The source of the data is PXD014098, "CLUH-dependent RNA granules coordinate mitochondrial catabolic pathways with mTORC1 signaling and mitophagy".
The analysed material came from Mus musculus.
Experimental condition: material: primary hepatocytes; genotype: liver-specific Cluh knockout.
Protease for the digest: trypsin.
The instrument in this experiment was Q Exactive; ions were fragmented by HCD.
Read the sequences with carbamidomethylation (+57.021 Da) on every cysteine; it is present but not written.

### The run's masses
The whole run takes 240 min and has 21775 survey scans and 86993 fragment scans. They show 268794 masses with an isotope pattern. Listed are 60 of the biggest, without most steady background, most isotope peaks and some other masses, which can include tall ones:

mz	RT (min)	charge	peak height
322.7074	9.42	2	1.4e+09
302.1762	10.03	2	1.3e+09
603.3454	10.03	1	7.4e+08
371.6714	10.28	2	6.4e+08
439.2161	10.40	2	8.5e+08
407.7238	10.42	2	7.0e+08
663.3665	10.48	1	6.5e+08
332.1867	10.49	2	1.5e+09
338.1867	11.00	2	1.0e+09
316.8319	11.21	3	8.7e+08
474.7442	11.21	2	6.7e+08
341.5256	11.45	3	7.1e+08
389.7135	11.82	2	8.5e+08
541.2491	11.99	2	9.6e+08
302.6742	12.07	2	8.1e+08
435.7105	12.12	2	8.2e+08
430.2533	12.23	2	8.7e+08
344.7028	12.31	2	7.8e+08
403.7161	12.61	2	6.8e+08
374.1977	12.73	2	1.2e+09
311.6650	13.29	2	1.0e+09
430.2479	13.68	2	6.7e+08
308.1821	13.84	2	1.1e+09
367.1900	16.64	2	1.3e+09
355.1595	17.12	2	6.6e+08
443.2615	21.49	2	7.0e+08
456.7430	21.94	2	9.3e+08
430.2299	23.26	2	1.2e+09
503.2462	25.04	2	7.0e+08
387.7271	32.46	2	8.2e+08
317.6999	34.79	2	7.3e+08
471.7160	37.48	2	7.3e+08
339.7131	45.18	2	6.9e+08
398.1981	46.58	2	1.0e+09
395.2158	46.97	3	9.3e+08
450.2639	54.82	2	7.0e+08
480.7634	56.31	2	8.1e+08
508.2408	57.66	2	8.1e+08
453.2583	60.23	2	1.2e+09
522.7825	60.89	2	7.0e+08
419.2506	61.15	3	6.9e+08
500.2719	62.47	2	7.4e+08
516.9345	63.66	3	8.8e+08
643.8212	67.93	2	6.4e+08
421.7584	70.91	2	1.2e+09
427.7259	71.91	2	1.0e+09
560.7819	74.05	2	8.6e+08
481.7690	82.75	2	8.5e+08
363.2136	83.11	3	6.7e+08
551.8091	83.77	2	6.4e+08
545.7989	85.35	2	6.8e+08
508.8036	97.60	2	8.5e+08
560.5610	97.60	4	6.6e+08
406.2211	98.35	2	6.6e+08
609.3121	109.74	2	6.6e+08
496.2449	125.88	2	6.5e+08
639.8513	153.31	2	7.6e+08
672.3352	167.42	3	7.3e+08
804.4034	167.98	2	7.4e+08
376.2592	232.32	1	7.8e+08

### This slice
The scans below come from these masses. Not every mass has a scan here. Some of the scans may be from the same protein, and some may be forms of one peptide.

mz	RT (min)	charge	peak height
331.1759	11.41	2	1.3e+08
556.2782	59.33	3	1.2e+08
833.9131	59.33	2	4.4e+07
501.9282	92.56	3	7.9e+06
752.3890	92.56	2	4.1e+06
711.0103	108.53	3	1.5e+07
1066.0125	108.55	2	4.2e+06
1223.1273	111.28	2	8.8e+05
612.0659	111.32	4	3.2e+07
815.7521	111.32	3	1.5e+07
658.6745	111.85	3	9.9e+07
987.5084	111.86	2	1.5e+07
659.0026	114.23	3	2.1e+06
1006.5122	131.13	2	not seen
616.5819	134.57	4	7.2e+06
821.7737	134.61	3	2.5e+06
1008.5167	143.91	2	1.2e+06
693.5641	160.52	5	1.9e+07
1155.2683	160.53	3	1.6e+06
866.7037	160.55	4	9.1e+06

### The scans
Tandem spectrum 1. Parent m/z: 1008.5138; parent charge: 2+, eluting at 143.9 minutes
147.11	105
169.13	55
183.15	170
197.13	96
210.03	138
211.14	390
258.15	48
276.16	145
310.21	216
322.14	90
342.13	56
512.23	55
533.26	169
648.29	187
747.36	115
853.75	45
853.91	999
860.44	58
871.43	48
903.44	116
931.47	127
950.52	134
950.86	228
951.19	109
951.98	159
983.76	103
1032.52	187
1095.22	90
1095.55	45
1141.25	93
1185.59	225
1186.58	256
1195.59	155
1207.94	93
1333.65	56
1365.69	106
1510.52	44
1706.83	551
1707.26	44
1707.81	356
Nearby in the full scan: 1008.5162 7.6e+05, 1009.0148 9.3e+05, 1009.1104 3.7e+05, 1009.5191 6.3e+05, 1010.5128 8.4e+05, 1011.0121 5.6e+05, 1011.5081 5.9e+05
Suggested sequence: IPVPEDK(+42.01)YTALVDQEEK
ID confidence: strong
Source protein: ATP synthase peripheral stalk subunit d, mitochondrial (Atp5pd, Q9DCX2)
Peak labels: 147.11 [y_1], 169.13 [internal PV-CO], 183.15 [a_2], 197.13 [internal PV], 211.14 [b_2], 258.15 [y_2-H2O], 276.16 [y_2], 310.21 [b_3], 342.13 [internal PED], 512.23 [internal PEDK(+42.01)], 533.26 [y_4], 648.29 [y_5], 747.36 [y_6], 853.91 [y_14++], 860.44 [y_7], 903.44 [y_15++], 931.47 [y_8], 951.98 [y_16++], 1032.52 [y_9], 1195.59 [y_10], 1365.69 [y_11], 1706.83 [y_14]

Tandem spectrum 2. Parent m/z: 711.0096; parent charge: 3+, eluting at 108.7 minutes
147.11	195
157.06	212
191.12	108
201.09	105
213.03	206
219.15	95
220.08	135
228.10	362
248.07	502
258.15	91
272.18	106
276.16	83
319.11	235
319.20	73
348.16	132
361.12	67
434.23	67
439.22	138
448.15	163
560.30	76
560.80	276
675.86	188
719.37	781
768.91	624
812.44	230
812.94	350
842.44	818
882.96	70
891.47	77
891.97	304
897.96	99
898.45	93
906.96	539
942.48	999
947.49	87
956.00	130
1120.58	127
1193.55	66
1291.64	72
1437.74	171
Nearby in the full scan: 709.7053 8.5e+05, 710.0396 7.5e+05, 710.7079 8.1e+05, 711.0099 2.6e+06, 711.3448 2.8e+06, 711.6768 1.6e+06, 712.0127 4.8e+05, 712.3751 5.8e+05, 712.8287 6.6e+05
Suggested sequence: SCAEFVSGSQLRIQEYEK
ID confidence: very strong
Source protein: ATP synthase peripheral stalk subunit d, mitochondrial (Atp5pd, Q9DCX2)
Peak labels: 147.11 [y_1], 201.09 [internal AE], 220.08 [a_2], 248.07 [b_2], 258.15 [y_2-H2O], 276.16 [y_2], 319.11 [b_3], 348.16 [internal AEF], 361.12 [internal CAE], 439.22 [y_3], 448.15 [b_4], 675.86 [y_11++], 719.37 [y_12++], 768.91 [y_13++], 842.44 [y_14++], 897.96 [y_15-H2O++], 898.45 [y_15-NH3++], 906.96 [y_15++], 942.48 [y_16++], 947.49 [y_7-H2O], 1437.74 [y_12]

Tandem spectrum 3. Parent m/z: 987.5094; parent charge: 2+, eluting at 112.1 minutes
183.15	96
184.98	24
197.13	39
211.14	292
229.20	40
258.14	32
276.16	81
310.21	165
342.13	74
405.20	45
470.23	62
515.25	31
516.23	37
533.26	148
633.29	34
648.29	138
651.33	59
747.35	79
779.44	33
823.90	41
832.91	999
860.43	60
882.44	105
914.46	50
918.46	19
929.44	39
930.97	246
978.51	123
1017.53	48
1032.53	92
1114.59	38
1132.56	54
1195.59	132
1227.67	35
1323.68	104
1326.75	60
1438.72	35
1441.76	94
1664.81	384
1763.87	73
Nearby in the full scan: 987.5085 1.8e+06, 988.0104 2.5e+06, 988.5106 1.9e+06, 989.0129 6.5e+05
Compared with scan 1, this peptide measures about 42.01 Da lighter. Recurring here: that scan's b_3, y_2, y_4, y_5, y_6, y_7, y_9 and y_10. Moved by the same mass, divided by the ion's charge: scan 1's y_11 to 1323.68, y_14 to 1664.81, y_14++ to 832.91, y_15++ to 882.44, y_16++ to 930.97.
Suggested sequence: IPVPEDKYTALVDQEEK
ID confidence: very strong
Source protein: ATP synthase peripheral stalk subunit d, mitochondrial (Atp5pd, Q9DCX2)
Peak labels: 183.15 [a_2], 197.13 [internal PV], 211.14 [b_2], 258.14 [y_2-H2O], 276.16 [y_2], 310.21 [b_3], 342.13 [internal PED], 405.20 [y_3], 470.23 [internal PEDK], 515.25 [y_4-H2O], 516.23 [y_4-NH3], 533.26 [y_4], 633.29 [internal PEDKY], 648.29 [y_5], 651.33 [b_6], 747.35 [y_6], 779.44 [b_7], 823.90 [y_14-H2O++], 832.91 [y_14++], 860.43 [y_7], 882.44 [y_15++], 914.46 [b_16++], 930.97 [y_16++], 978.51 [precursor-H2O++], 1032.53 [y_9], 1114.59 [b_10], 1195.59 [y_10], 1227.67 [b_11], 1323.68 [y_11], 1326.75 [b_12], 1438.72 [y_12], 1441.76 [b_13], 1664.81 [y_14], 1763.87 [y_15]

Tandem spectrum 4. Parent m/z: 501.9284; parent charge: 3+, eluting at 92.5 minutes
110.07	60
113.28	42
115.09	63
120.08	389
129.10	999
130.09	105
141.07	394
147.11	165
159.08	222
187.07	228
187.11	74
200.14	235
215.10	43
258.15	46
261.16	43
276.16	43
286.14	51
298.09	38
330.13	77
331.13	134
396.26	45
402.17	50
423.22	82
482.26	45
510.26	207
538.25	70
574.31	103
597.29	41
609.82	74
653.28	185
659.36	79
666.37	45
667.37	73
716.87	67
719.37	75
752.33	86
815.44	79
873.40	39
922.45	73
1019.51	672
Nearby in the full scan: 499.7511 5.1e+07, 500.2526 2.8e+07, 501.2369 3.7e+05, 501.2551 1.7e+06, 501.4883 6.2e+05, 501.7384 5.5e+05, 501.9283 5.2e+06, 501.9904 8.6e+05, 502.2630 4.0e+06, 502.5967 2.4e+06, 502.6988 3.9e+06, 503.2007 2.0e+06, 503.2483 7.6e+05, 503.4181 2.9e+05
Suggested sequence: AN(+0.98)VAKPGLVDDFEK
ID confidence: very strong
Source protein: ATP synthase peripheral stalk subunit d, mitochondrial (Atp5pd, Q9DCX2)
Peak labels: 120.08 [imm(F)], 129.10 [y_1-H2O], 130.09 [y_1-NH3], 147.11 [y_1], 159.08 [a_2], 187.07 [b_2], 187.11 [internal N(+0.98)V-CO], 200.14 [internal AK], 215.10 [internal N(+0.98)V], 258.15 [a_3], 276.16 [y_2], 286.14 [b_3], 330.13 [internal VDD], 396.26 [internal VAKP], 423.22 [y_3], 482.26 [internal PGLVD], 510.26 [y_9++], 538.25 [y_4], 574.31 [y_10++], 597.29 [internal PGLVDD], 609.82 [y_11++], 653.28 [y_5], 659.36 [y_12++], 716.87 [y_13++], 922.45 [y_8], 1019.51 [y_9]

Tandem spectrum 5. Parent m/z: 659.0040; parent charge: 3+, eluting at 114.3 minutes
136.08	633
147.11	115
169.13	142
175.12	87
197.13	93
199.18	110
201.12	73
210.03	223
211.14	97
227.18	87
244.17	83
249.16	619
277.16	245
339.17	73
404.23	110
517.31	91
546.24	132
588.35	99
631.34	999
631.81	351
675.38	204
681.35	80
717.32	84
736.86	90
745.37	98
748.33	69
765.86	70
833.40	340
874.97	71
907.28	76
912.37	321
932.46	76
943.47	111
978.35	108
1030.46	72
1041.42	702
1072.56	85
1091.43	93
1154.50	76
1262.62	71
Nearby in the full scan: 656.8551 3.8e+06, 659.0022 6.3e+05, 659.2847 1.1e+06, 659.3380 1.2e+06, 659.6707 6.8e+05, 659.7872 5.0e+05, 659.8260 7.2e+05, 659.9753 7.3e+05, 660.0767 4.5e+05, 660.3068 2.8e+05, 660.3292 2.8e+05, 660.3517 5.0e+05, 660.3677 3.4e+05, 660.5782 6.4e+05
Suggested sequence: IPVPEDKYTALVDQ(+0.98)EEK
ID confidence: weak
Source protein: ATP synthase peripheral stalk subunit d, mitochondrial (Atp5pd, Q9DCX2), if the peptide is right
Peak labels: 136.08 [imm(Y)], 147.11 [y_1], 211.14 [b_2], 748.33 [y_6], 833.40 [y_14++], 932.46 [y_8]

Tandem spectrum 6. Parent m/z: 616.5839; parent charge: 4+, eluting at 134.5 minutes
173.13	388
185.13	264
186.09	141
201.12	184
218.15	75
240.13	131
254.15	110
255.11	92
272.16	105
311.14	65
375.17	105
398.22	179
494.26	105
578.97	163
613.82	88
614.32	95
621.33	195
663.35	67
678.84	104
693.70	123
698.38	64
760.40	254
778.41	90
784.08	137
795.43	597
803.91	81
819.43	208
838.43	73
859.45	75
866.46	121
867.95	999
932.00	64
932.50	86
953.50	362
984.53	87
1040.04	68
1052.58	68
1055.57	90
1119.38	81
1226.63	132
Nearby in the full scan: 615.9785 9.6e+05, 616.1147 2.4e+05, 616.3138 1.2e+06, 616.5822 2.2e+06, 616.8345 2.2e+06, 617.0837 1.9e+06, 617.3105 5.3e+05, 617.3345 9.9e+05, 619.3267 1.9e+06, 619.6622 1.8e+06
Suggested sequence: LASLSEKPPAIDWAYYRANVAK
ID confidence: very strong
Source protein: ATP synthase peripheral stalk subunit d, mitochondrial (Atp5pd, Q9DCX2)
Peak labels: 185.13 [b_2], 186.09 [internal AN], 201.12 [y_2-NH3], 218.15 [y_2], 254.15 [b_3-H2O], 272.16 [b_3], 494.26 [internal PPAID], 578.97 [y_15+++], 621.33 [y_10++], 678.84 [y_11++], 693.70 [y_18+++], 760.40 [y_20+++], 784.08 [y_21+++], 819.43 [y_14++], 859.45 [y_15-NH3++], 867.95 [y_15++], 932.00 [y_16++], 932.50 [y_16++ isotope], 984.53 [y_8], 1040.04 [y_18++], 1055.57 [y_9]

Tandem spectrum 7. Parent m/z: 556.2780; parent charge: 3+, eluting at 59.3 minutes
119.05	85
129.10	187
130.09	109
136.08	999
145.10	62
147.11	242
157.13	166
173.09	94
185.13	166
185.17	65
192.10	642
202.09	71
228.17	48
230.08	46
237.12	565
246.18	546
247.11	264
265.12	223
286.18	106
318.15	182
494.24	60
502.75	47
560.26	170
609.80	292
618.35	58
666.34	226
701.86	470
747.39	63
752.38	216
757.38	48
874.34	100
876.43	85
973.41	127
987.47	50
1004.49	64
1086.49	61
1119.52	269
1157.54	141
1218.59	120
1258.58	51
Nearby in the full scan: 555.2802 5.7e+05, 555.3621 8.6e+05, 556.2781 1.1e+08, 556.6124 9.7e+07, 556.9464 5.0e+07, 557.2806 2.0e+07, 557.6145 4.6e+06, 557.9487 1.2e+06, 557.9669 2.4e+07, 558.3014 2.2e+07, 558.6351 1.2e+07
Suggested sequence: YTALVDQEEKEDVK
ID confidence: very strong
Source protein: ATP synthase peripheral stalk subunit d, mitochondrial (Atp5pd, Q9DCX2)
Peak labels: 129.10 [y_1-H2O], 130.09 [y_1-NH3], 136.08 [imm(Y)], 145.10 [internal TA-CO], 147.11 [y_1], 157.13 [internal AL-CO], 173.09 [internal TA], 185.13 [internal AL], 228.17 [y_2-H2O], 237.12 [a_2], 246.18 [y_2], 247.11 [b_2-H2O], 265.12 [b_2], 286.18 [internal TAL], 318.15 [b_3-H2O], 494.24 [y_8-NH3++], 502.75 [y_8++], 560.26 [y_9++], 609.80 [y_10++], 618.35 [y_5], 666.34 [y_11++], 701.86 [y_12++], 747.39 [y_6], 752.38 [y_13++], 876.43 [y_7], 987.47 [y_8-NH3], 1004.49 [y_8], 1119.52 [y_9], 1218.59 [y_10]

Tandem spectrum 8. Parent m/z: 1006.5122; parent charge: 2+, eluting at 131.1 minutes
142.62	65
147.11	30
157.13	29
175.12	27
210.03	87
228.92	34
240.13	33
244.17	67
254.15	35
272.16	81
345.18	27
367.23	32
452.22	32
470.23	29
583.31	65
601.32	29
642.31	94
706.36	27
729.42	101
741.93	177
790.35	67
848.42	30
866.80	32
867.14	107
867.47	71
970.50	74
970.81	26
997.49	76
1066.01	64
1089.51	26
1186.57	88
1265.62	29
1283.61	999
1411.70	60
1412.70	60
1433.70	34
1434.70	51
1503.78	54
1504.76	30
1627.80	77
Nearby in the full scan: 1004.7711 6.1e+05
Against scan 6, this peptide measures about 451.30 Da lighter. Recurring here: scan 6's b_3. Moved by the same mass, divided by the ion's charge: scan 6's y_15++ to 642.31 (y_10++ here), y_16++ to 706.36 (y_11++ here).
Suggested sequence: LASLSEKPPAIDW(+31.99)AYYR
ID confidence: strong
Source protein: ATP synthase peripheral stalk subunit d, mitochondrial (Atp5pd, Q9DCX2)
Peak labels: 157.13 [a_2], 175.12 [y_1], 244.17 [a_3], 254.15 [b_3-H2O], 272.16 [b_3], 345.18 [internal SEK], 367.23 [b_4-H2O], 583.31 [b_6-H2O], 601.32 [b_6], 642.31 [y_10++], 706.36 [y_11++], 729.42 [b_7], 790.35 [y_5], 1089.51 [y_8], 1186.57 [y_9], 1265.62 [y_10-H2O], 1283.61 [y_10], 1411.70 [y_11], 1412.70 [y_11 isotope], 1627.80 [y_13]

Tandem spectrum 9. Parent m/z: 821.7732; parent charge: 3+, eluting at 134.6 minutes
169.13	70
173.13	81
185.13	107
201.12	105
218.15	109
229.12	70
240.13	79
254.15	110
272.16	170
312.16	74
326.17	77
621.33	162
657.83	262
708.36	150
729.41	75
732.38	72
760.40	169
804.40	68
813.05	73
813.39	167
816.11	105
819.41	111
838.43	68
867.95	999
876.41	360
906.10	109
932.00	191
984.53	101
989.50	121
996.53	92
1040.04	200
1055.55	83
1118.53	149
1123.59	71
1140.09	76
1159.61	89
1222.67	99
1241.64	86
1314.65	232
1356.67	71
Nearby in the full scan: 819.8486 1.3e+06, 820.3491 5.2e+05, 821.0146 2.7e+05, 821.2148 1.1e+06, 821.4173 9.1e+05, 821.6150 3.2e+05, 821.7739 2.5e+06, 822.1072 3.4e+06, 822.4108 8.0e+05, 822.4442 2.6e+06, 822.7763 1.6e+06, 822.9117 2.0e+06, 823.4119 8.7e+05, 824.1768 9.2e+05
Same neutral mass as scan 6, at another charge and at about the same time. Shared peaks include that scan's y_2, y_8, y_9, y_10++, y_15++, y_16++, y_18++ and y_20+++.
Suggested sequence: LASLSEKPPAIDWAYYRANVAK
ID confidence: very strong
Source protein: ATP synthase peripheral stalk subunit d, mitochondrial (Atp5pd, Q9DCX2)
Peak labels: 185.13 [b_2], 201.12 [y_2-NH3], 218.15 [y_2], 229.12 [internal ID], 254.15 [b_3-H2O], 272.16 [b_3], 621.33 [y_10++], 729.41 [b_7], 760.40 [y_20+++], 816.11 [precursor-NH3+++], 867.95 [y_15++], 932.00 [y_16++], 984.53 [y_8], 996.53 [y_17++], 1040.04 [y_18++], 1055.55 [y_9], 1123.59 [b_20++], 1140.09 [y_20++], 1222.67 [b_12], 1241.64 [y_10], 1356.67 [y_11]

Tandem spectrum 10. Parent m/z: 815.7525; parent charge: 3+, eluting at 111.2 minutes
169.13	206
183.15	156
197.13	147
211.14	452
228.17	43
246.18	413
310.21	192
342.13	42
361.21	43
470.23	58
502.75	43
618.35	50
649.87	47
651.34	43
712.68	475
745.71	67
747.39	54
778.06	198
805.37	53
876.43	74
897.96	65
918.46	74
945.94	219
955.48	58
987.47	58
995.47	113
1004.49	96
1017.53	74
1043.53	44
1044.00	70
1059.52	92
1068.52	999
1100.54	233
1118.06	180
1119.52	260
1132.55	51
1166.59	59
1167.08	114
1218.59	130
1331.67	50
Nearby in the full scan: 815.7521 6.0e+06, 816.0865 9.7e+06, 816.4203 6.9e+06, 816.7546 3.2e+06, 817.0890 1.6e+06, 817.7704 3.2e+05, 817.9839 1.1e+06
Compared with scan 3, this peptide measures about 471.23 Da heavier. The peaks in common include scan 3's b_2, b_3 and b_6. Moved by the same mass: that scan's y_2 to 747.39 (y_6 here), y_3 to 876.43 (y_7 here), y_4 to 1004.49 (y_8 here), y_5 to 1119.52 (y_9 here), y_6 to 1218.59 (y_10 here).
Suggested sequence: IPVPEDKYTALVDQEEKEDVK
ID confidence: very strong
Source protein: ATP synthase peripheral stalk subunit d, mitochondrial (Atp5pd, Q9DCX2)
Peak labels: 169.13 [internal PV-CO], 183.15 [a_2], 197.13 [internal PV], 211.14 [b_2], 228.17 [y_2-H2O], 246.18 [y_2], 310.21 [b_3], 342.13 [internal PED], 361.21 [y_3], 470.23 [internal PEDK], 502.75 [y_8++], 618.35 [y_5], 651.34 [b_6], 712.68 [y_18+++], 745.71 [y_19+++], 747.39 [y_6], 778.06 [y_20+++], 876.43 [y_7], 897.96 [y_15++], 955.48 [y_16++], 987.47 [y_8-NH3], 1004.49 [y_8], 1059.52 [y_18-H2O++], 1068.52 [y_18++], 1100.54 [b_19++], 1118.06 [y_19++], 1119.52 [y_9], 1166.59 [y_20++], 1167.08 [y_20++ isotope], 1218.59 [y_10], 1331.67 [y_11]

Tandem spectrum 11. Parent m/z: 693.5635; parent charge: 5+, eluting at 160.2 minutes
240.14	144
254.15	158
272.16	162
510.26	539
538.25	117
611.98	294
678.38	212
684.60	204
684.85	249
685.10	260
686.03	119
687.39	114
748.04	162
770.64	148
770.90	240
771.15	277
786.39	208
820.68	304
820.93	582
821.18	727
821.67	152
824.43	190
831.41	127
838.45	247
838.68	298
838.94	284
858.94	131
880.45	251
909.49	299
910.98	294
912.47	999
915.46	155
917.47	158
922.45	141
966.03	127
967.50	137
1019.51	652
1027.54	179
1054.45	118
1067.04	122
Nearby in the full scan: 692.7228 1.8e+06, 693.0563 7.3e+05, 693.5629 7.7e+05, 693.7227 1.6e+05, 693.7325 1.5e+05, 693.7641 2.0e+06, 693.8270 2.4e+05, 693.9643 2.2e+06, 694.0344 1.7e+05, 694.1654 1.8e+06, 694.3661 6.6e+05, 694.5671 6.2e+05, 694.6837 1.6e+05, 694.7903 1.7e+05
Against scan 4, this peptide measures about 1960.02 Da heavier. Shared peaks include that scan's y_4, y_8, y_9 and y_9++.
Suggested sequence: LASLSEKPPAIDWAYYRANVAKPGLVDDFEK
ID confidence: strong
Source protein: ATP synthase peripheral stalk subunit d, mitochondrial (Atp5pd, Q9DCX2)
Peak labels: 254.15 [b_3-H2O], 272.16 [b_3], 510.26 [y_9++], 538.25 [y_4], 686.03 [y_18+++], 748.04 [y_19+++], 786.39 [y_20+++], 912.47 [y_24+++], 922.45 [y_8], 1019.51 [y_9]

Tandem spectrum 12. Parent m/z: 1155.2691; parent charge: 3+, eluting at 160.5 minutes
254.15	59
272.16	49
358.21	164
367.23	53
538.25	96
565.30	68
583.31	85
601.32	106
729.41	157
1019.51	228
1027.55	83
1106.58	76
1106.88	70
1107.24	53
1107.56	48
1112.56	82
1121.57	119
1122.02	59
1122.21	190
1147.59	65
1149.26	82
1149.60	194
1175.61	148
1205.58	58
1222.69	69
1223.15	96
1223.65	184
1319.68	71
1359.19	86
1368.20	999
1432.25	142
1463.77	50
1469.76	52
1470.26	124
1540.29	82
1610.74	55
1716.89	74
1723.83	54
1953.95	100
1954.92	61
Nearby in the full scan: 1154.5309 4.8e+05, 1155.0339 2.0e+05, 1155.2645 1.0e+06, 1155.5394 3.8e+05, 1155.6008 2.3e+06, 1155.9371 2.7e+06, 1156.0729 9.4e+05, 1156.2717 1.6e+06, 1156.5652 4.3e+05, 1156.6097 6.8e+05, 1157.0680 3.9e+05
Same neutral mass as scan 11, in a different charge state and at about the same time. Shared peaks include that scan's b_3, y_4 and y_9.
Suggested sequence: LASLSEKPPAIDWAYYRANVAKPGLVDDFEK
ID confidence: strong
Source protein: ATP synthase peripheral stalk subunit d, mitochondrial (Atp5pd, Q9DCX2)
Peak labels: 254.15 [b_3-H2O], 272.16 [b_3], 367.23 [b_4-H2O], 538.25 [y_4], 565.30 [y_10-H2O++], 583.31 [b_6-H2O], 601.32 [b_6], 729.41 [b_7], 1019.51 [y_9], 1112.56 [y_19-H2O++], 1121.57 [y_19++], 1147.59 [y_10], 1149.26 [precursor-H2O+++], 1149.60 [precursor-NH3+++], 1222.69 [b_12], 1223.15 [b_22++], 1223.65 [b_22++ isotope], 1319.68 [y_23++], 1359.19 [y_24-H2O++], 1368.20 [y_24++], 1432.25 [y_25++], 1463.77 [b_27++], 1540.29 [y_27++]
Another precursor seems to contribute: GTMLGKIEFEGQSVDFVDPNK/2 at m/z 1156.07, with 358.21 [y_3], 1205.58 [y_11], 1610.74 [y_14], 1723.83 [y_15]

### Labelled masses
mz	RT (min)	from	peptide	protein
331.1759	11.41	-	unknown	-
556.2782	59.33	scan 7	YTALVDQEEKEDVK	Atp5pd
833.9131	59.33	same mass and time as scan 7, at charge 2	YTALVDQEEKEDVK	Atp5pd
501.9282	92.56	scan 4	AN(+0.98)VAKPGLVDDFEK	Atp5pd
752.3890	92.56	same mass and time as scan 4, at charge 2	AN(+0.98)VAKPGLVDDFEK	Atp5pd
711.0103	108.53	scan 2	SCAEFVSGSQLRIQEYEK	Atp5pd
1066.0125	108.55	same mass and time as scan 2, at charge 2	SCAEFVSGSQLRIQEYEK	Atp5pd
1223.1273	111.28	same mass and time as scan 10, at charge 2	IPVPEDKYTALVDQEEKEDVK	Atp5pd
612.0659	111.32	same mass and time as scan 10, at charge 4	IPVPEDKYTALVDQEEKEDVK	Atp5pd
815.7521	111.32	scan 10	IPVPEDKYTALVDQEEKEDVK	Atp5pd
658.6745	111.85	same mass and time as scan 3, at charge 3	IPVPEDKYTALVDQEEK	Atp5pd
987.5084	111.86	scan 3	IPVPEDKYTALVDQEEK	Atp5pd
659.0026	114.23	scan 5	IPVPEDKYTALVDQ(+0.98)EEK (only a guess)	Atp5pd, if the peptide is right
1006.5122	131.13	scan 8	LASLSEKPPAIDW(+31.99)AYYR	Atp5pd
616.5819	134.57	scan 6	LASLSEKPPAIDWAYYRANVAK	Atp5pd
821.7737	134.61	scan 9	LASLSEKPPAIDWAYYRANVAK	Atp5pd
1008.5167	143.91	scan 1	IPVPEDK(+42.01)YTALVDQEEK	Atp5pd
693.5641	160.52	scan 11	LASLSEKPPAIDWAYYRANVAKPGLVDDFEK	Atp5pd
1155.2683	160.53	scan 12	LASLSEKPPAIDWAYYRANVAKPGLVDDFEK	Atp5pd
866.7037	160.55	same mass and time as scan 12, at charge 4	LASLSEKPPAIDWAYYRANVAKPGLVDDFEK	Atp5pd

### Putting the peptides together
- Scans 1, 2, 3, 4, 6, 7, 8, 9, 10, 11 and 12: 8 peptides of ATP synthase peripheral stalk subunit d, mitochondrial (Atp5pd, Q9DCX2). These scans cover residues 42-72 and 79-117 of its 161 residues. Scan 5 may belong here too.